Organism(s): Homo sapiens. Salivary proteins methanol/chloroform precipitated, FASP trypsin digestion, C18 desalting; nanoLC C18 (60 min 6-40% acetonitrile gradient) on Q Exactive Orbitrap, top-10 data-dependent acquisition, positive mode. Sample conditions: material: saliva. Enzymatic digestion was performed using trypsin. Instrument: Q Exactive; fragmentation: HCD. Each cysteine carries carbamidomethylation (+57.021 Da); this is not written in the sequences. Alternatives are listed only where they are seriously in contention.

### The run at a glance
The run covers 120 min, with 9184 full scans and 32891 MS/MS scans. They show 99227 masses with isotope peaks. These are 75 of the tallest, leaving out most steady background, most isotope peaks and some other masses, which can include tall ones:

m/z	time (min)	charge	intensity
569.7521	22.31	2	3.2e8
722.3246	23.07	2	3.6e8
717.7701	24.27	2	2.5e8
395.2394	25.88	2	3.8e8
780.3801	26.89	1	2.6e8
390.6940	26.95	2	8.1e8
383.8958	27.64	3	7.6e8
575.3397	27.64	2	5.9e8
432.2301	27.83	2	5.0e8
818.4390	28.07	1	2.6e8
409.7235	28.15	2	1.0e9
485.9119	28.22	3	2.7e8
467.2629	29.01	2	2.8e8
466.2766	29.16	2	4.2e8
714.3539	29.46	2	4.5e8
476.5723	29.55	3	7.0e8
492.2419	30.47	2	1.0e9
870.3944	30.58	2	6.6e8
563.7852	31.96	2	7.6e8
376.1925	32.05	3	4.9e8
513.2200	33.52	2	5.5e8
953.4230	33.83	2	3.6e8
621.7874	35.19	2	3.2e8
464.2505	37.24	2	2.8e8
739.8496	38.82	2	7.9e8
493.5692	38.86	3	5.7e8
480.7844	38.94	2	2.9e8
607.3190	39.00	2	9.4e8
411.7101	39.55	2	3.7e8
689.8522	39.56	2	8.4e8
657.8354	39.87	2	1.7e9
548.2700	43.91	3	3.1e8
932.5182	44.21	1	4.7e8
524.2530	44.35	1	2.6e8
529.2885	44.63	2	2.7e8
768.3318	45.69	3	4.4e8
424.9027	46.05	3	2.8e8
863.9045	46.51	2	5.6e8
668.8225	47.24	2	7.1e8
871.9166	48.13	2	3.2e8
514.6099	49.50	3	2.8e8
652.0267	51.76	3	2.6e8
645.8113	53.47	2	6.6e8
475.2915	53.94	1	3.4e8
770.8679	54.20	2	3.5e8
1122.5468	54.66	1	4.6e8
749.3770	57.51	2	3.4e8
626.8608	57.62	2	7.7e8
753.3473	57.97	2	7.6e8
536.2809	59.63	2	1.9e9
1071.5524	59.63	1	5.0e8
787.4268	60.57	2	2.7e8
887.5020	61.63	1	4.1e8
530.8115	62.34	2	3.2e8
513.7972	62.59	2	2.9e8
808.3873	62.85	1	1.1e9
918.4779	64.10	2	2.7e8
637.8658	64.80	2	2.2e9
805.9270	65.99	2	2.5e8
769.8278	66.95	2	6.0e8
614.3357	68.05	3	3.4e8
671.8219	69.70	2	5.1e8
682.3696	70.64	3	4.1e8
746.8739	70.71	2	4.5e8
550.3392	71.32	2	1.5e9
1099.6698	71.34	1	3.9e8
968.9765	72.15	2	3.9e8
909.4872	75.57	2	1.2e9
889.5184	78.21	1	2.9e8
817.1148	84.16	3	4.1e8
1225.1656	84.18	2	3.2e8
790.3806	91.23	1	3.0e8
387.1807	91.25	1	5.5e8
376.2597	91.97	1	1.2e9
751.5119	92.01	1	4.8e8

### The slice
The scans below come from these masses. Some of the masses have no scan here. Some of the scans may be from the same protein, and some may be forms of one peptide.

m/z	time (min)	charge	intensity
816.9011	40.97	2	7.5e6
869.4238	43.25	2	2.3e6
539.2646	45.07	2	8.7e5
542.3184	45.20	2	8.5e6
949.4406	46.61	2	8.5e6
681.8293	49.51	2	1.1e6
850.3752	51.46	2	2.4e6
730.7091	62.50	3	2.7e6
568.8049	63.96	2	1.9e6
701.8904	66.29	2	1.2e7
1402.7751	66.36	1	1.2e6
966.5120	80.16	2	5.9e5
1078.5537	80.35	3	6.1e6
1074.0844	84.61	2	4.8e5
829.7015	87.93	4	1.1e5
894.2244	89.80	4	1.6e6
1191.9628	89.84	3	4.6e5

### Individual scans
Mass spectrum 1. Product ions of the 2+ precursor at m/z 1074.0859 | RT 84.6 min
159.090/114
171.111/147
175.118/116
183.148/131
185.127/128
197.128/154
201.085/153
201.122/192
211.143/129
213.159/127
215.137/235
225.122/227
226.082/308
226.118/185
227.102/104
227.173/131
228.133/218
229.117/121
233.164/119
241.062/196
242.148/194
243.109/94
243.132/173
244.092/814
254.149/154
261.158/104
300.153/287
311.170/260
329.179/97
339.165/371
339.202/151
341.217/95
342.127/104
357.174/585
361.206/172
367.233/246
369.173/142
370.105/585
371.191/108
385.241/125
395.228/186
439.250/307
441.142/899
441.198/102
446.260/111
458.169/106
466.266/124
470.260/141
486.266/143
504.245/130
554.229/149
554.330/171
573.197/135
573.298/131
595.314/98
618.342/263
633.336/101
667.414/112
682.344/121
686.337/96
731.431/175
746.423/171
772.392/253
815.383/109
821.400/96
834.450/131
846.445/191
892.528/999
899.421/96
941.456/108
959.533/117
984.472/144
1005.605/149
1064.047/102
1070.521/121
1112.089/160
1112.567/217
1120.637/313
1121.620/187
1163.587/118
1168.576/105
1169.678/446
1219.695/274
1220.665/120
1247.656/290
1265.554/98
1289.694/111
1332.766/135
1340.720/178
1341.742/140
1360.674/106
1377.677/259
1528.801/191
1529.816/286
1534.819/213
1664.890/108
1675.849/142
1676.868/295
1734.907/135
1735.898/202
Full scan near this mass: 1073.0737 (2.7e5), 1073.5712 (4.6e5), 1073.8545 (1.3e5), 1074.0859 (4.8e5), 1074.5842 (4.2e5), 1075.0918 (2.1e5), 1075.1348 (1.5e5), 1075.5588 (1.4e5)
Peptide candidates:
1. ELGLAESDIVDIPQLFFLK (0.99)
Protein: Protein-arginine deiminase type-1 (PADI1, Q9ULC6)
Fragment annotation: 215.137 (a2) | 225.122 (b2-18) | 243.132 (b2) | 300.153 (b3) | 395.228 (b4-18) | 466.266 (b5-18) | 554.330 (y4) | 595.314 (b6-18) | 667.414 (y5) | 682.344 (b7-18) | 815.383 (b8) | 892.528 (y7) | 1005.605 (y8) | 1120.637 (y9) | 1219.695 (y10) | 1332.766 (y11) | 1534.819 (y13) | 1734.907 (y15) | 1735.898 (y15 M+1)

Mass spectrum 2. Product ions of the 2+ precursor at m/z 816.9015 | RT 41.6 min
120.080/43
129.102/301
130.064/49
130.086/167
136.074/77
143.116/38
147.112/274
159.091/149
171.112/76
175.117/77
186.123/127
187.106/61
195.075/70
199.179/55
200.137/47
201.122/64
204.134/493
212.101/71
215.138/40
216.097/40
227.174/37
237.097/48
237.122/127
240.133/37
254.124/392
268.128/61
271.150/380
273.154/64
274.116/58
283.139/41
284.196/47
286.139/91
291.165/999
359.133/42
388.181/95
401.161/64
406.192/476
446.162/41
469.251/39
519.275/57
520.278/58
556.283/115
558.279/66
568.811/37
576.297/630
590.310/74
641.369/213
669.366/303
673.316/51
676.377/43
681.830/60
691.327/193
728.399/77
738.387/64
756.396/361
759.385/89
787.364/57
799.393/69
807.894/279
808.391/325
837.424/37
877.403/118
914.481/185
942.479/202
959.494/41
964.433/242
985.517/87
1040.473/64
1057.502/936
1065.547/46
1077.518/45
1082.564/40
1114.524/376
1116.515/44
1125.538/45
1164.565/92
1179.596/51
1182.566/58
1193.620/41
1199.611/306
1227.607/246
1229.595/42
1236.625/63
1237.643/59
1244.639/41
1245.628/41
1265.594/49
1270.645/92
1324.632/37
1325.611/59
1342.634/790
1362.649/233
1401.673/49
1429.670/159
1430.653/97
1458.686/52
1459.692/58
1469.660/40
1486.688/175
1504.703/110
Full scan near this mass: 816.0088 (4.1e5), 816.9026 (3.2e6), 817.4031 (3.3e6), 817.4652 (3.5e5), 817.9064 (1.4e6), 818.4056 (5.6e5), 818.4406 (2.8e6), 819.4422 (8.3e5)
Peptide candidates:
1. NRPTSISWDGLDSGK (0.99)
Protein: Phosphatidylethanolamine-binding protein 1 (PEBP1, P30086)
Fragment annotation: 129.102 (y1-18) | 130.086 (y1-17) | 143.116 (GL-28 internal) | 147.112 (y1) | 159.091 (W immonium) | 171.112 (GL internal) | 186.123 (y2-18) | 187.106 (y2-17) | 201.122 (SI internal) | 204.134 (y2) | 254.124 (b2-17) | 268.128 (PTS-18 internal) | 271.150 (b2) | 273.154 (y3-18) | 274.116 (SW internal) | 286.139 (PTS internal) | 291.165 (y3) | 359.133 (WDG internal) | 388.181 (y4-18) | 406.192 (y4) | 469.251 (b4) | 519.275 (y5) | 556.283 (b5) | 576.297 (y6) | 641.369 (a6) | 669.366 (b6) | 673.316 (y7-18) | 681.830 (y13(2+)) | 691.327 (y7) | 728.399 (a7) | 738.387 (b7-18) | 756.396 (b7) | 807.894 (precursor-18(2+)) | 808.391 (precursor-17(2+)) | 877.403 (y8) | 914.481 (a8) | 942.479 (b8) | 964.433 (y9) | 1040.473 (b9-17) | 1057.502 (b9) | 1077.518 (y10) | 1114.524 (b10) | 1199.611 (a11) | 1227.607 (b11) | 1265.594 (y12) | 1324.632 (b12-18) | 1325.611 (b12-17) | 1342.634 (b12) | 1362.649 (y13) | 1401.673 (a13) | 1429.670 (b13) | 1458.686 (a14) | 1459.692 (a14 M+1) | 1469.660 (b14-17) | 1486.688 (b14)

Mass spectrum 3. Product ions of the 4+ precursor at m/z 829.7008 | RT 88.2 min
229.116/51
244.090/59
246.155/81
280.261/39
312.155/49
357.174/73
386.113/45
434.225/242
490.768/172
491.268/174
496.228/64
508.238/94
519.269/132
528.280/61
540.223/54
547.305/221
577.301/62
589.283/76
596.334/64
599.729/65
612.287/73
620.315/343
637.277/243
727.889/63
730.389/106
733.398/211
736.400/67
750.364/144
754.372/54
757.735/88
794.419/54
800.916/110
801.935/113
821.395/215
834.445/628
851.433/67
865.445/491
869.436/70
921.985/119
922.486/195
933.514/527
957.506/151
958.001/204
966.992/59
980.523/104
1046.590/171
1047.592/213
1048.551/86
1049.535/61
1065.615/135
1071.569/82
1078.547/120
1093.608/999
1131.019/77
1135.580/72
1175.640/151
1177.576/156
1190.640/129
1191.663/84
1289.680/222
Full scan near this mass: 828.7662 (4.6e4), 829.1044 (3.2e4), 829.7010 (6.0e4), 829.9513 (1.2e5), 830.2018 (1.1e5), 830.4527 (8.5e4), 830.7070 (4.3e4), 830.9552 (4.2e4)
Peptide candidates:
1. TFRPEVHLLPPPSEELALNELVTLTCLAR (0.99)
Protein: Immunoglobulin heavy constant alpha 1 (IGHA1, P01876) (or a close relative)
Fragment annotation: 229.116 (EV internal) | 244.090 (NE internal) | 246.155 (y2) | 357.174 (LNE internal) | 434.225 (b7(2+)) | 490.768 (b8(2+)) | 491.268 (b13(3+)) | 508.238 (PPPSE internal) | 519.269 (y4) | 540.223 (PPSEE internal) | 547.305 (b9(2+)) | 577.301 (b15(3+)) | 620.315 (y5) | 637.277 (PPPSEE internal) | 727.889 (b13-17(2+)) | 730.389 (b6) | 733.398 (y6) | 736.400 (b13(2+)) | 800.916 (b14(2+)) | 834.445 (y7) | 865.445 (b15(2+)) | 921.985 (b16(2+)) | 922.486 (b16(2+) M+1) | 933.514 (y8) | 957.506 (b17(2+)) | 958.001 (y17-17(2+)) | 980.523 (b8) | 1046.590 (y9) | 1047.592 (y9 M+1) | 1065.615 (a9) | 1093.608 (b9) | 1135.580 (b20(2+)) | 1175.640 (y10) | 1289.680 (y11)

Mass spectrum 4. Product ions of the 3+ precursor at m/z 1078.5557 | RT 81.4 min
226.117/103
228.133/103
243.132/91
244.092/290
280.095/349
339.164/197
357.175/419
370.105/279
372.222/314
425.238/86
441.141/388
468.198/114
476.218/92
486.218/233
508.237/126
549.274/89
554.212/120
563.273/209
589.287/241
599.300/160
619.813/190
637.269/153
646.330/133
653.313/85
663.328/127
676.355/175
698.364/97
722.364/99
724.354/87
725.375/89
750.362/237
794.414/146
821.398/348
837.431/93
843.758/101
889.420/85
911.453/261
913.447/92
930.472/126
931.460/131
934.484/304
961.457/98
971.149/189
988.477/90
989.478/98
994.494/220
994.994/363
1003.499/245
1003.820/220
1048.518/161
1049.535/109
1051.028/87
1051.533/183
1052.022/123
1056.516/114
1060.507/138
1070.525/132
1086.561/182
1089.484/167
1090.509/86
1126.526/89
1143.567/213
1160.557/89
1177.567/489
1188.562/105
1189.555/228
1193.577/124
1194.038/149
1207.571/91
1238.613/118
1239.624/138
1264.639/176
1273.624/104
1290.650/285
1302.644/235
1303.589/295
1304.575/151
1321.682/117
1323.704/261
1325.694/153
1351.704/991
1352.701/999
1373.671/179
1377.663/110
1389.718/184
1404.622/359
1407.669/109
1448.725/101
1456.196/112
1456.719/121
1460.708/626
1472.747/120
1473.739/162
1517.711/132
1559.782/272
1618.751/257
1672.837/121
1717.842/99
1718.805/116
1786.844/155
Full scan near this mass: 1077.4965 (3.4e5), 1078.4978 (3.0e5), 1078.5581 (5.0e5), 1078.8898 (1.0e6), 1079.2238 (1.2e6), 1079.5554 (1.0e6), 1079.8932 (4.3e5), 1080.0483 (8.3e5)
Peptide candidates:
1. SGNTFRPEVHLLPPPSEELALNELVTLTC (0.90)
Protein: Immunoglobulin heavy constant alpha 1 (IGHA1, P01876) (or a close relative)
Fragment annotation: 280.095 (y2) | 476.218 (y4-18) | 563.273 (b10(2+)) | 619.813 (b11(2+)) | 663.328 (b6) | 676.355 (b12(2+)) | 889.420 (b8) | 931.460 (y8-18) | 988.477 (b9) | 989.478 (b9 M+1) | 994.494 (b18(2+)) | 994.994 (b18(2+) M+1) | 1049.535 (y28(3+)) | 1051.028 (b19(2+)) | 1051.533 (b19(2+) M+1) | 1086.561 (b20(2+)) | 1238.613 (b11) | 1239.624 (b11 M+1) | 1264.639 (b23(2+)) | 1323.704 (a12) | 1351.704 (b12) | 1352.701 (b12 M+1)

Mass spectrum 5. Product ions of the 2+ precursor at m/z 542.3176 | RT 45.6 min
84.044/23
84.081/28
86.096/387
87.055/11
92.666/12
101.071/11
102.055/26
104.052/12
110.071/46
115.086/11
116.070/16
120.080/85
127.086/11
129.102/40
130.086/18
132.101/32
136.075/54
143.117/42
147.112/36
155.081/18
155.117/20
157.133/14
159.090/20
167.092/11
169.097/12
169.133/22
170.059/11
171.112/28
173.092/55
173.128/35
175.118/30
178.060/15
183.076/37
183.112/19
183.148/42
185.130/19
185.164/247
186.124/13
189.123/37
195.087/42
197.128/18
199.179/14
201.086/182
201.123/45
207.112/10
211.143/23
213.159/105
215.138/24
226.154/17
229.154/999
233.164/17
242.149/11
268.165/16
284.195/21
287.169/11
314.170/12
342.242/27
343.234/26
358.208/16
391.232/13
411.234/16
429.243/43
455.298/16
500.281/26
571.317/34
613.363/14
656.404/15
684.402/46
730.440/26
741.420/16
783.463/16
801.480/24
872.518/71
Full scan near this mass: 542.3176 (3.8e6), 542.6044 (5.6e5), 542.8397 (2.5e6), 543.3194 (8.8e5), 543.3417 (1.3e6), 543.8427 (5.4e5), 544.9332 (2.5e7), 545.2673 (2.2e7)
Peptide candidates:
1. ITKANVDLLP (0.80)
Protein: Mesothelin (MSLN, Q13421), if the peptide is right
Fragment annotation: 84.081 (K-17 immonium) | 86.096 (L/I immonium) | 87.055 (N immonium) | 116.070 (y1) | 197.128 (b2-18) | 211.143 (y2-18) | 215.138 (b2) | 229.154 (y2) | 342.242 (y3) | 343.234 (b3) | 741.420 (y7)

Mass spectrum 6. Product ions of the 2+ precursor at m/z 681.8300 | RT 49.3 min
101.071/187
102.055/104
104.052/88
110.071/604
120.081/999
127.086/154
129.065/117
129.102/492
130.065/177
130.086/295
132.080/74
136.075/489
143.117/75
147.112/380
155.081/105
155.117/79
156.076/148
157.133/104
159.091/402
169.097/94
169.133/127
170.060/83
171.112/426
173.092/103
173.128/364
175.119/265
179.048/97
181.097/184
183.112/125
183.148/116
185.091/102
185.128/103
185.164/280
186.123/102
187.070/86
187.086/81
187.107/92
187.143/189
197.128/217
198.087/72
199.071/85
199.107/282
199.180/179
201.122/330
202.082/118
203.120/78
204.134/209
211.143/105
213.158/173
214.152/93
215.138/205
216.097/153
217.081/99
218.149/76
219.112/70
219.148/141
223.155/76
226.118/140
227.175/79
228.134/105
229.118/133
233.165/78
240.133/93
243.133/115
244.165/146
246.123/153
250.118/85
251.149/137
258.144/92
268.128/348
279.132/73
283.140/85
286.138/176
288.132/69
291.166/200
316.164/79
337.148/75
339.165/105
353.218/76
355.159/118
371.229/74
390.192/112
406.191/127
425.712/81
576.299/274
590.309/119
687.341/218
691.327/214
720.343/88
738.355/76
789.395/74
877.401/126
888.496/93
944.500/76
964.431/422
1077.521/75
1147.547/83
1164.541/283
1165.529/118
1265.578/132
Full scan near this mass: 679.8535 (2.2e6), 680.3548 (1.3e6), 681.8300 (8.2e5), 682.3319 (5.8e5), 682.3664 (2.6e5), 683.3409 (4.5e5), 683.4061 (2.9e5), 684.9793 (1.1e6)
Compared with scan 2, the neutral mass is about 270.14 Da lighter. The peaks in common include scan 2's y3, y4, y6, y7, y8, y9, y10 and y12. Moved by the same mass: that scan's b4 to 199.107 (b2 here), b5 to 286.138 (b3 here).
Peptide candidates:
1. PTSISWDGLDSGK (0.99)
Protein: Phosphatidylethanolamine-binding protein 1 (PEBP1, P30086)
Fragment annotation: 129.102 (y1-18) | 130.086 (y1-17) | 147.112 (y1) | 159.091 (W immonium) | 171.112 (a2) | 181.097 (b2-18) | 186.123 (y2-18) | 187.107 (y2-17) | 199.107 (b2) | 204.134 (y2) | 258.144 (a3) | 268.128 (b3-18) | 286.138 (b3) | 291.166 (y3) | 406.191 (y4) | 576.299 (y6) | 691.327 (y7) | 877.401 (y8) | 964.431 (y9) | 1077.521 (y10) | 1164.541 (y11) | 1265.578 (y12)

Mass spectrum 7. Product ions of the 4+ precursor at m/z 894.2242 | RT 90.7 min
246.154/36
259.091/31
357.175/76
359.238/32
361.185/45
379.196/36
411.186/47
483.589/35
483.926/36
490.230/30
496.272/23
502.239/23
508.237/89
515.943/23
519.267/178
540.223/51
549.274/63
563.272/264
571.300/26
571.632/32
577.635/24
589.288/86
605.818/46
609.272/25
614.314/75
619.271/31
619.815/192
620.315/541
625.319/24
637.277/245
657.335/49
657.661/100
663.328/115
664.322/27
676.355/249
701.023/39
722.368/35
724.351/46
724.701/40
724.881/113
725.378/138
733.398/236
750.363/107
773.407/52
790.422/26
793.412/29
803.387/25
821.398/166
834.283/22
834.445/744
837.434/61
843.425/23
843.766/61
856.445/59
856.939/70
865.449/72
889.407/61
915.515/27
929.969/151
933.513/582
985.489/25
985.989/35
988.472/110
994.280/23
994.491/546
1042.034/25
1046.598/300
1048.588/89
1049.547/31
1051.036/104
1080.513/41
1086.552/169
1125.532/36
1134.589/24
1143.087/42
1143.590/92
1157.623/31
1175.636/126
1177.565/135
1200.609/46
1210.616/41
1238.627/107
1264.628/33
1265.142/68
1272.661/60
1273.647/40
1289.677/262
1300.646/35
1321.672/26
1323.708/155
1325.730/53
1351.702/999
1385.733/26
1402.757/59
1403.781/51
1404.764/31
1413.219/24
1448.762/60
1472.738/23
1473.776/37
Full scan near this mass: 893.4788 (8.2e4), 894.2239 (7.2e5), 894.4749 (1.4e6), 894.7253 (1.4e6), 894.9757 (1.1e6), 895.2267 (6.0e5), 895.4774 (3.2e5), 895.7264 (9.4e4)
Compared with scan 3, the neutral mass is about 258.09 Da heavier. Shared peaks include that scan's y4, y5, y6, y7, y8, y9, y10 and y11. Shifted by that mass, divided by the ion's charge: scan 3's b6 to 988.472 (b9 here), b7(2+) to 563.272 (b10(2+) here), b8 to 1238.627 (b11 here), b8(2+) to 619.815 (b11(2+) here), b9 to 1351.702 (b12 here).
Peptide candidates:
1. SGNTFRPEVHLLPPPSEELALNELVTLTCLAR (0.99)
Protein: Immunoglobulin heavy constant alpha 1 (IGHA1, P01876) (or a close relative)
Fragment annotation: 246.154 (y2) | 259.091 (EE internal) | 357.175 (LNE internal) | 359.238 (y3) | 379.196 (PPPS internal) | 411.186 (PPSE internal) | 483.589 (b13(3+)) | 483.926 (b13(3+) M+1) | 502.239 (y4-17) | 508.237 (PPPSE internal) | 515.943 (b14(3+)) | 519.267 (y4) | 540.223 (PPSEE internal) | 563.272 (b10(2+)) | 619.815 (b11(2+)) | 620.315 (y5) | 637.277 (PPPSEE internal) | 676.355 (b12(2+)) | 701.023 (b19(3+)) | 724.701 (b20(3+)) | 724.881 (b13(2+)) | 725.378 (b13(2+) M+1) | 733.398 (y6) | 773.407 (b14(2+)) | 834.445 (y7) | 843.425 (b23(3+)) | 843.766 (b23(3+) M+1) | 856.445 (b16-18(2+)) | 856.939 (b16-17(2+)) | 865.449 (b16(2+)) | 889.407 (b8) | 929.969 (b17(2+)) | 933.513 (y8) | 985.489 (b18-18(2+)) | 985.989 (b18-18(2+) M+1) | 988.472 (b9) | 994.491 (b18(2+)) | 1042.034 (b19-18(2+)) | 1046.598 (y9) | 1051.036 (b19(2+)) | 1086.552 (b20(2+)) | 1125.532 (b10) | 1134.589 (b21-17(2+)) | 1143.087 (b21(2+)) | 1143.590 (b21(2+) M+1) | 1157.623 (y10-18) | 1175.636 (y10) | 1210.616 (a11) | 1238.627 (b11) | 1264.628 (b23(2+)) | 1272.661 (y11-17) | 1289.677 (y11) | 1323.708 (a12) | 1351.702 (b12) | 1385.733 (y12-17) | 1402.757 (y12) | 1448.762 (b13)

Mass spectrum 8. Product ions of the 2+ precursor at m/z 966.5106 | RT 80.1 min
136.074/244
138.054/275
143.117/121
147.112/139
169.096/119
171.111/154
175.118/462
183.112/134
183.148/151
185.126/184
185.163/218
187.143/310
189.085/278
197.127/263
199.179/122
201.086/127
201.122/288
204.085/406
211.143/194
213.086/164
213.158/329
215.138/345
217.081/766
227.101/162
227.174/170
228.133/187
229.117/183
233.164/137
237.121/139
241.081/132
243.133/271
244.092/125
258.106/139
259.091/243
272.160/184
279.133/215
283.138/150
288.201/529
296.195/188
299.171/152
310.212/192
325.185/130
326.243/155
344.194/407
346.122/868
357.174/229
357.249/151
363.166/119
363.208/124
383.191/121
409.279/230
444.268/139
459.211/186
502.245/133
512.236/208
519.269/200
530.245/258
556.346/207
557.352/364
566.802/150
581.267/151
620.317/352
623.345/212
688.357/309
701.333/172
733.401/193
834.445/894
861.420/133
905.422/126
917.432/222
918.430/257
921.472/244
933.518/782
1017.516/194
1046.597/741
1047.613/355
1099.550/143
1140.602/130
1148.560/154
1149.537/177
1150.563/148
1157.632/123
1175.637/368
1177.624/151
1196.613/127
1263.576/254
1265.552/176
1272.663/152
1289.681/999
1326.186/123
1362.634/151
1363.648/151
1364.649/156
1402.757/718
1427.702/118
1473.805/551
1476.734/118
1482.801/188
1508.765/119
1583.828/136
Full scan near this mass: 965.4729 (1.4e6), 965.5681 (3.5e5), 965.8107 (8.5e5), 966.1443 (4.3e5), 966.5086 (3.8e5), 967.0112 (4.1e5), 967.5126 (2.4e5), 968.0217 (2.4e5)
Relative to scan 3, this peptide measures about 1383.77 Da lighter. Shared peaks include scan 3's y4, y5, y6, y7, y8, y9, y10 and y11.
Peptide candidates:
1. SEELALNELVTLTCLAR (0.99)
Protein: Immunoglobulin heavy constant alpha 1 (IGHA1, P01876) (or a close relative)
Fragment annotation: 175.118 (y1) | 189.085 (a2) | 217.081 (b2) | 299.171 (ALN internal) | 346.122 (b3) | 357.174 (LNE internal) | 459.211 (b4) | 502.245 (y4-17) | 512.236 (b5-18) | 519.269 (y4) | 530.245 (b5) | 620.317 (y5) | 733.401 (y6) | 834.445 (y7) | 933.518 (y8) | 1046.597 (y9) | 1157.632 (y10-18) | 1175.637 (y10) | 1272.663 (y11-17) | 1289.681 (y11) | 1402.757 (y12) | 1473.805 (y13)

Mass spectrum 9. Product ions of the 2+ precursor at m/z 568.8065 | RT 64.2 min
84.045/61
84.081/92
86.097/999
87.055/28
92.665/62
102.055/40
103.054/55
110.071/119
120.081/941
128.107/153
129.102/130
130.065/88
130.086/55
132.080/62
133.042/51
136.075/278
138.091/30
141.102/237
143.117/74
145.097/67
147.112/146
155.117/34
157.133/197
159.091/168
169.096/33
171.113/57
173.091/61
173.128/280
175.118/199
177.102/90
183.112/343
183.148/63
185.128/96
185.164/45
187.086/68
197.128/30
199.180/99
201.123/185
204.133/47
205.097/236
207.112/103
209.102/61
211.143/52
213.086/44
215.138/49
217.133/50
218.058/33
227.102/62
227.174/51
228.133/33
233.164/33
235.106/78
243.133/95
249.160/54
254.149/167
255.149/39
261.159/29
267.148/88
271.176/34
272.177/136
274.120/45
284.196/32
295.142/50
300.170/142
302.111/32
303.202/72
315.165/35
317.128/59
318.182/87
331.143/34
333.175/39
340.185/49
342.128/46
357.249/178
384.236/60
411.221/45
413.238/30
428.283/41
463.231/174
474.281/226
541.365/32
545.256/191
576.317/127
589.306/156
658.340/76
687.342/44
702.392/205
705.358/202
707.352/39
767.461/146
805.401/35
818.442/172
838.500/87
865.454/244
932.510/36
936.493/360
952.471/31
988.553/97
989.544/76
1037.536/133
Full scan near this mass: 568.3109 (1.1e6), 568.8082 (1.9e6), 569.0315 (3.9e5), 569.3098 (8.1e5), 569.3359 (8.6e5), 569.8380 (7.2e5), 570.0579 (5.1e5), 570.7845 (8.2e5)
Peptide candidates:
1. VTAYLDWIR (0.99)
Protein: Transmembrane protease serine 11D (TMPRSS11D, O60235)
Fragment annotation: 86.097 (L/I immonium) | 136.075 (Y immonium) | 159.091 (W immonium) | 173.128 (a2) | 175.118 (y1) | 183.112 (b2-18) | 201.123 (b2) | 254.149 (b3-18) | 271.176 (y2-17) | 474.281 (y3) | 589.306 (y4) | 702.392 (y5) | 865.454 (y6) | 936.493 (y7) | 1037.536 (y8)

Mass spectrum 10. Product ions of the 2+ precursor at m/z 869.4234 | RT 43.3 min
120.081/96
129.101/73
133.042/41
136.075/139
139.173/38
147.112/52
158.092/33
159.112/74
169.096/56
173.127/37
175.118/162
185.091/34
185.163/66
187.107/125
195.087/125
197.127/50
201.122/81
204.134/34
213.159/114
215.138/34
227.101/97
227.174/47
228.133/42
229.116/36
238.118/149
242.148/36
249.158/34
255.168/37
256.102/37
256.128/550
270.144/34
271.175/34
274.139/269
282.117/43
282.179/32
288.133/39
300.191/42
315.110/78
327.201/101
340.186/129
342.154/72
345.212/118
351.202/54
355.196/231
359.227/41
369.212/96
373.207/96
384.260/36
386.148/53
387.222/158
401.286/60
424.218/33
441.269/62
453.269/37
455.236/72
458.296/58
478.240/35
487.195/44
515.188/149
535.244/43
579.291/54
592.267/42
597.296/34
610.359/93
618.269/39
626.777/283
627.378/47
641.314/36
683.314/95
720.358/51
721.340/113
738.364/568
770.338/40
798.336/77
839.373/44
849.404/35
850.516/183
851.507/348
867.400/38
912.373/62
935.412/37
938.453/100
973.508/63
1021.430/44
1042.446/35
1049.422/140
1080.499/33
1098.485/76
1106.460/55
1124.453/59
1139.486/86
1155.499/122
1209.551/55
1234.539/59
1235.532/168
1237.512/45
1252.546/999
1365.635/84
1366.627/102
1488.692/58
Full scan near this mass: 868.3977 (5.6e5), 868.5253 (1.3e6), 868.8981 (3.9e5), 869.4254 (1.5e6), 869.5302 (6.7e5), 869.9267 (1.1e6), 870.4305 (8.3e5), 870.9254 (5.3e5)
Peptide candidates:
1. VSSVLPGCAEPWNHGK (0.99)
Protein: Immunoglobulin heavy constant alpha 1 (IGHA1, P01876)
Fragment annotation: 129.101 (y1-18) | 133.042 (C(cam) immonium) | 147.112 (y1) | 159.112 (a2) | 169.096 (b2-18) | 185.163 (VL-28 internal) | 187.107 (b2) | 195.087 (HG internal) | 204.134 (y2) | 213.159 (VL internal) | 227.101 (EP internal) | 256.128 (b3-18) | 274.139 (b3) | 282.179 (SVL-18 internal) | 300.191 (SVL internal) | 315.110 (PGC internal) | 345.212 (a4) | 355.196 (b4-18) | 373.207 (b4) | 386.148 (PGCA internal) | 387.222 (SSVL internal) | 455.236 (y4) | 515.188 (PGCAE internal) | 618.269 (y11-17(2+)) | 626.777 (y11(2+)) | 641.314 (y5) | 683.314 (y12(2+)) | 721.340 (y6-17) | 738.364 (y6) | 849.404 (y7-18) | 867.400 (y7) | 938.453 (y8) | 1098.485 (y9) | 1155.499 (y10) | 1234.539 (y11-18) | 1235.532 (y11-17) | 1252.546 (y11) | 1365.635 (y12) | 1366.627 (y12 M+1)

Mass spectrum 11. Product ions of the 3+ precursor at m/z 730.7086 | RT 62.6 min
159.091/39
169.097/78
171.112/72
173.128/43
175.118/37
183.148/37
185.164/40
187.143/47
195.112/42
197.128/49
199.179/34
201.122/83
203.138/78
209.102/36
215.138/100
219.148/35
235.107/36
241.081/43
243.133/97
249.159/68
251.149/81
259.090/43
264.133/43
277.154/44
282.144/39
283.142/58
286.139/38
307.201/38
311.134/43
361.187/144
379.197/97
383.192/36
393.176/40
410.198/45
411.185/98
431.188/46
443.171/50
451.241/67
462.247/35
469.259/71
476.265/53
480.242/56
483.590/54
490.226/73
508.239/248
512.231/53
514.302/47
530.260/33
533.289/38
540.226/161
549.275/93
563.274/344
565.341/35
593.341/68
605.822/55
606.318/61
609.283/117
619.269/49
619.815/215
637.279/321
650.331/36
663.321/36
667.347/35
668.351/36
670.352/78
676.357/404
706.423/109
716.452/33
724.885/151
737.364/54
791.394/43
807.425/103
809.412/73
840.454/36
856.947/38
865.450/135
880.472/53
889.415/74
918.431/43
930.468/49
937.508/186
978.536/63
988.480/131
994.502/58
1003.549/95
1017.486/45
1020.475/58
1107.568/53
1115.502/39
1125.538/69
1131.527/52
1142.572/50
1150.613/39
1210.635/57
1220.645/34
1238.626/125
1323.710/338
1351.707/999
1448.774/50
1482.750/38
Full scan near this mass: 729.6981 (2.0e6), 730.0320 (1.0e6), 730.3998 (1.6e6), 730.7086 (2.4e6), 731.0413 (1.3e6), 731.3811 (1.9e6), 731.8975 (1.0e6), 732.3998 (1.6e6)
Compared with scan 4, the neutral mass is about 1043.54 Da lighter. The peaks in common include that scan's b8, b9, b10(2+), b11, b11(2+), b12, b12(2+) and b18(2+).
Peptide candidates:
1. SGNTFRPEVHLLPPPSEELA (0.90)
Protein: Immunoglobulin heavy constant alpha 1 (IGHA1, P01876) (or a close relative)
Fragment annotation: 203.138 (y2) | 264.133 (PPS-18 internal) | 282.144 (PPS internal) | 379.197 (PPPS internal) | 411.185 (PPSE internal) | 508.239 (PPPSE internal) | 540.226 (PPSEE internal) | 563.274 (b10(2+)) | 619.815 (b11(2+)) | 637.279 (PPPSEE internal) | 663.321 (b6) | 667.347 (b12-18(2+)) | 676.357 (b12(2+)) | 724.885 (b13(2+)) | 856.947 (b16-17(2+)) | 865.450 (b16(2+)) | 889.415 (b8) | 988.480 (b9) | 994.502 (b18(2+)) | 1125.538 (b10) | 1210.635 (a11) | 1238.626 (b11) | 1323.710 (a12) | 1351.707 (b12) | 1448.774 (b13)

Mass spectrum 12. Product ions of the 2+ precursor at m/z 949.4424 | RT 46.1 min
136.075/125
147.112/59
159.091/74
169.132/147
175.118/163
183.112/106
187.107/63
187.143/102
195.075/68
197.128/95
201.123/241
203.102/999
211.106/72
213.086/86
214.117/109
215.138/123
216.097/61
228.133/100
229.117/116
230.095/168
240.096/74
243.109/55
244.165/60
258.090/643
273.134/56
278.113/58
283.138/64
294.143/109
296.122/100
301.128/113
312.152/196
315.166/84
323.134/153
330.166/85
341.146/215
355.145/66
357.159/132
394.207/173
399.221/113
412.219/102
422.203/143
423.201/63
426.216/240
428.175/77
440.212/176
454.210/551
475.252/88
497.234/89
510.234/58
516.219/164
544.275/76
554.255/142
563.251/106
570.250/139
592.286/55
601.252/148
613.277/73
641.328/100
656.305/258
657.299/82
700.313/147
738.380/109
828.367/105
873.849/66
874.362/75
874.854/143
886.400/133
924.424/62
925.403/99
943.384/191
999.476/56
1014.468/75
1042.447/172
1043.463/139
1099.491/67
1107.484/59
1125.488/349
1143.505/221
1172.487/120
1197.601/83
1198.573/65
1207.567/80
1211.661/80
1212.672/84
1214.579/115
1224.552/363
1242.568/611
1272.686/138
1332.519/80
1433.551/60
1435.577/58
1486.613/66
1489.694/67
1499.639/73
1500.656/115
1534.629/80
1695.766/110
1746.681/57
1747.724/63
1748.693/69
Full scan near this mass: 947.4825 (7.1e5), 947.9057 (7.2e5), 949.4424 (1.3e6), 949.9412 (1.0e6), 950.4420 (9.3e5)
Peptide candidates:
1. HYTNPSQDVTVPCPVPS (0.99)
Protein: Immunoglobulin heavy constant alpha 1 (IGHA1, P01876)
Fragment annotation: 136.075 (Y immonium) | 203.102 (y2) | 273.134 (a2) | 301.128 (b2) | 355.145 (PCP internal) | 357.159 (VPC internal) | 399.221 (y4) | 428.175 (PSQD internal) | 454.210 (VPCP internal) | 516.219 (b4) | 563.251 (b10-18(2+)) | 613.277 (b5) | 656.305 (y6) | 700.313 (b6) | 828.367 (b7) | 943.384 (b8) | 1042.447 (b9) | 1125.488 (b10-18) | 1143.505 (b10) | 1198.573 (y11) | 1214.579 (a11) | 1224.552 (b11-18) | 1242.568 (b11) | 1499.639 (b13) | 1695.766 (b15)

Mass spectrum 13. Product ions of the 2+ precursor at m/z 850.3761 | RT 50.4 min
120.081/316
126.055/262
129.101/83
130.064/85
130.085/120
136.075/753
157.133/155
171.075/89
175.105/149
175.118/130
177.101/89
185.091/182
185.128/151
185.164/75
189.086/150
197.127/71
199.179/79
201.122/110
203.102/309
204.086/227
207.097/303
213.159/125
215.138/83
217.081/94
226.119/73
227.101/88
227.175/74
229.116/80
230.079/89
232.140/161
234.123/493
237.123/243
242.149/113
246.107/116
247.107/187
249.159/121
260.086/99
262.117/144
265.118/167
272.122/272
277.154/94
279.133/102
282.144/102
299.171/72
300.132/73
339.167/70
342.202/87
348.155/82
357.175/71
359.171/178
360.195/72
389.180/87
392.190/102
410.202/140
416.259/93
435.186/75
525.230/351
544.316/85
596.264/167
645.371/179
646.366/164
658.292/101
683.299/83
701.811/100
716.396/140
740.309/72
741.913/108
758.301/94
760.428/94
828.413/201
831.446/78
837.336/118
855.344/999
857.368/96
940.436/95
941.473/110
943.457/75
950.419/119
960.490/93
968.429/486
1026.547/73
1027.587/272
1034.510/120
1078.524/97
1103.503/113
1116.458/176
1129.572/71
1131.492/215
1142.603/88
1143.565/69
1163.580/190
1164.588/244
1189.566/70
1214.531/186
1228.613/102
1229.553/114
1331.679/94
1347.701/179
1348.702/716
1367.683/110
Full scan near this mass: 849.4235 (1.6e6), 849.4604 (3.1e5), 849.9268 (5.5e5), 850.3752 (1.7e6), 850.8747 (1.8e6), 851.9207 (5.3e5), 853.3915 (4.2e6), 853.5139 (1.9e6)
Peptide candidates:
1. NFPPSQDASGDLYTTS (0.75)
Protein: Immunoglobulin heavy constant alpha 1 (IGHA1, P01876) (or a close relative), if the peptide is right
Fragment annotation: 120.081 (F immonium) | 136.075 (Y immonium) | 189.086 (y2-18) | 207.097 (y2) | 234.123 (a2) | 262.117 (b2) | 359.171 (b3) | 857.368 (b8) | 1116.458 (b11) | 1229.553 (b12)

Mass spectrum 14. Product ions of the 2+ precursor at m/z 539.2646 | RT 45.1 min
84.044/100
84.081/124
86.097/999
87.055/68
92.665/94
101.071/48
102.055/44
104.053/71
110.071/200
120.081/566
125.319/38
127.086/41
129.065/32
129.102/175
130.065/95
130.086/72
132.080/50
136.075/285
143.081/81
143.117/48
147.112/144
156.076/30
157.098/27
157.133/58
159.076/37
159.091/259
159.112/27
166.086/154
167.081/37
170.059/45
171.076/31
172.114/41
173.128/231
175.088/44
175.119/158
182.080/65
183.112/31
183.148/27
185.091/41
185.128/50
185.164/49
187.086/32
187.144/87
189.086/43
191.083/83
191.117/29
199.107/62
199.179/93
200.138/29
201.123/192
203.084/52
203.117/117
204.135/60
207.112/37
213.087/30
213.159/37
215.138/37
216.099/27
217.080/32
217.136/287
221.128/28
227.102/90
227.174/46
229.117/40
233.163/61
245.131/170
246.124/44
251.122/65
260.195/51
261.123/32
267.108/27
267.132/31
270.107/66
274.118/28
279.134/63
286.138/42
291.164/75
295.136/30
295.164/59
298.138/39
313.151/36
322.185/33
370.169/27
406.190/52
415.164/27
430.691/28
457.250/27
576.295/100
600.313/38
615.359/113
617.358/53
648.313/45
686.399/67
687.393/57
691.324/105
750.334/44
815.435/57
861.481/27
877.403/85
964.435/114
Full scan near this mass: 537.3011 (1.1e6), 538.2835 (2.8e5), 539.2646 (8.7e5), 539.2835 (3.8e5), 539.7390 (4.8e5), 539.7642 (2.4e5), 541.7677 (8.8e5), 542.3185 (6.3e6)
Compared with scan 6, this peptide measures about 285.13 Da lighter. Shared peaks include that scan's y1, y2, y3, y4, y6, y7, y8 and y9.
Peptide candidates:
1. ISWDGLDSGK (0.99)
Protein: Phosphatidylethanolamine-binding protein 1 (PEBP1, P30086)
Fragment annotation: 84.081 (K-17 immonium) | 86.097 (L/I immonium) | 129.102 (y1-18) | 130.086 (y1-17) | 147.112 (y1) | 159.091 (W immonium) | 173.128 (a2) | 183.112 (b2-18) | 201.123 (b2) | 204.135 (y2) | 286.138 (DGL internal) | 291.164 (y3) | 406.190 (y4) | 430.691 (y8-17(2+)) | 576.295 (y6) | 691.324 (y7) | 877.403 (y8) | 964.435 (y9)

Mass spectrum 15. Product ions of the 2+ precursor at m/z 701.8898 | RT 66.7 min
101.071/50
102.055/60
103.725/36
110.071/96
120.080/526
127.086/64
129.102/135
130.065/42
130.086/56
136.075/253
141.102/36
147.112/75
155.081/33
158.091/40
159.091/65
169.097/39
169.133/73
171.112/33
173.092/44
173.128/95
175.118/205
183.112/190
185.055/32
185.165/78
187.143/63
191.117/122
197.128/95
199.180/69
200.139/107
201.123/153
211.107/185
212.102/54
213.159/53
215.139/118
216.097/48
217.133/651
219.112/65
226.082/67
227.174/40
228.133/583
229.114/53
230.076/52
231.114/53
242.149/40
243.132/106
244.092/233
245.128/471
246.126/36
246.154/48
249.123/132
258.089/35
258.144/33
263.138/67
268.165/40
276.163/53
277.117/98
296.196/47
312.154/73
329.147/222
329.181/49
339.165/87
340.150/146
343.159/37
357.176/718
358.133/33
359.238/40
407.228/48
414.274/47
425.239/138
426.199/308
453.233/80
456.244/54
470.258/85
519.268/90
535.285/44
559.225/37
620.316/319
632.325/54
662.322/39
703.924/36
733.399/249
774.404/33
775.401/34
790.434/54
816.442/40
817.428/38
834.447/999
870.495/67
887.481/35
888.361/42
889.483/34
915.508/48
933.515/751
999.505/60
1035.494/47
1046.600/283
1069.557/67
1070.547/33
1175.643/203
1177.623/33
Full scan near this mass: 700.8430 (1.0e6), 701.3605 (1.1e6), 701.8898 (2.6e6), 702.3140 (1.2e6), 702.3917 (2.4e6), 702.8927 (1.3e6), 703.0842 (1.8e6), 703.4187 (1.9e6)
Compared with scan 8, the neutral mass is about 529.24 Da lighter. Shared peaks include scan 8's y1, y4, y5, y6, y7, y8, y9 and y10.
Peptide candidates:
1. LNELVTLTCLAR (0.99)
Protein: Immunoglobulin heavy constant alpha 1 (IGHA1, P01876) (or a close relative)
Fragment annotation: 102.055 (E immonium) | 158.091 (y1-17) | 173.128 (VT-28 internal) | 175.118 (y1) | 183.112 (VT-18 internal) | 185.165 (LV-28 internal) | 187.143 (TL-28 internal) | 197.128 (TL-18 internal) | 200.139 (a2) | 201.123 (VT internal) | 211.107 (b2-17) | 213.159 (LV internal) | 215.139 (TL internal) | 216.097 (NE-28 internal) | 226.082 (NE-18 internal) | 228.133 (b2) | 243.132 (EL internal) | 244.092 (NE internal) | 246.154 (y2) | 329.181 (a3) | 339.165 (b3-18) | 340.150 (b3-17) | 357.176 (b3) | 359.238 (y3) | 453.233 (b4-17) | 456.244 (NELV internal) | 470.258 (b4) | 519.268 (y4) | 620.316 (y5) | 733.399 (y6) | 816.442 (y7-18) | 817.428 (y7-17) | 834.447 (y7) | 915.508 (y8-18) | 933.515 (y8) | 1046.600 (y9) | 1175.643 (y10)

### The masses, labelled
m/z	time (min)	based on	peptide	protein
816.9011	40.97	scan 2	NRPTSISWDGLDSGK	PEBP1
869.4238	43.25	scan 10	VSSVLPGCAEPWNHGK	IGHA1
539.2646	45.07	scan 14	ISWDGLDSGK	PEBP1
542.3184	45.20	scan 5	ITKANVDLLP (uncertain)	MSLN, if the peptide is right
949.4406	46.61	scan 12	HYTNPSQDVTVPCPVPS	IGHA1
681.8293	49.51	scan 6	PTSISWDGLDSGK	PEBP1
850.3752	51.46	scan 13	NFPPSQDASGDLYTTS (uncertain)	IGHA1 (or a close relative), if the peptide is right
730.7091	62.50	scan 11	SGNTFRPEVHLLPPPSEELA	IGHA1 (or a close relative)
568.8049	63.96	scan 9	VTAYLDWIR	TMPRSS11D
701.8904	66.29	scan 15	LNELVTLTCLAR	IGHA1 (or a close relative)
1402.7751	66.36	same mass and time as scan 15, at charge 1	LNELVTLTCLAR	IGHA1 (or a close relative)
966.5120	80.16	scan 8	SEELALNELVTLTCLAR	IGHA1 (or a close relative)
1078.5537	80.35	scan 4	SGNTFRPEVHLLPPPSEELALNELVTLTC	IGHA1 (or a close relative)
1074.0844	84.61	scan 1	ELGLAESDIVDIPQLFFLK	PADI1
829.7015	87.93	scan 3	TFRPEVHLLPPPSEELALNELVTLTCLAR	IGHA1 (or a close relative)
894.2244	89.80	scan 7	SGNTFRPEVHLLPPPSEELALNELVTLTCLAR	IGHA1 (or a close relative)
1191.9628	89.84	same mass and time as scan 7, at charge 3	SGNTFRPEVHLLPPPSEELALNELVTLTCLAR	IGHA1 (or a close relative)

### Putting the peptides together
- Scans 2, 6 and 14: 3 peptides of Phosphatidylethanolamine-binding protein 1 (PEBP1, P30086). These scans cover residues 48-62 of its 187 residues.
- Scans 3, 4, 7, 8, 10, 11, 12 and 15: 8 peptides of Immunoglobulin heavy constant alpha 1 (IGHA1, P01876). These scans cover residues 89-105, 185-200 and 222-253 of its 398 residues. 6 of the peptides could also come from a close relative. Scan 13 may belong here too.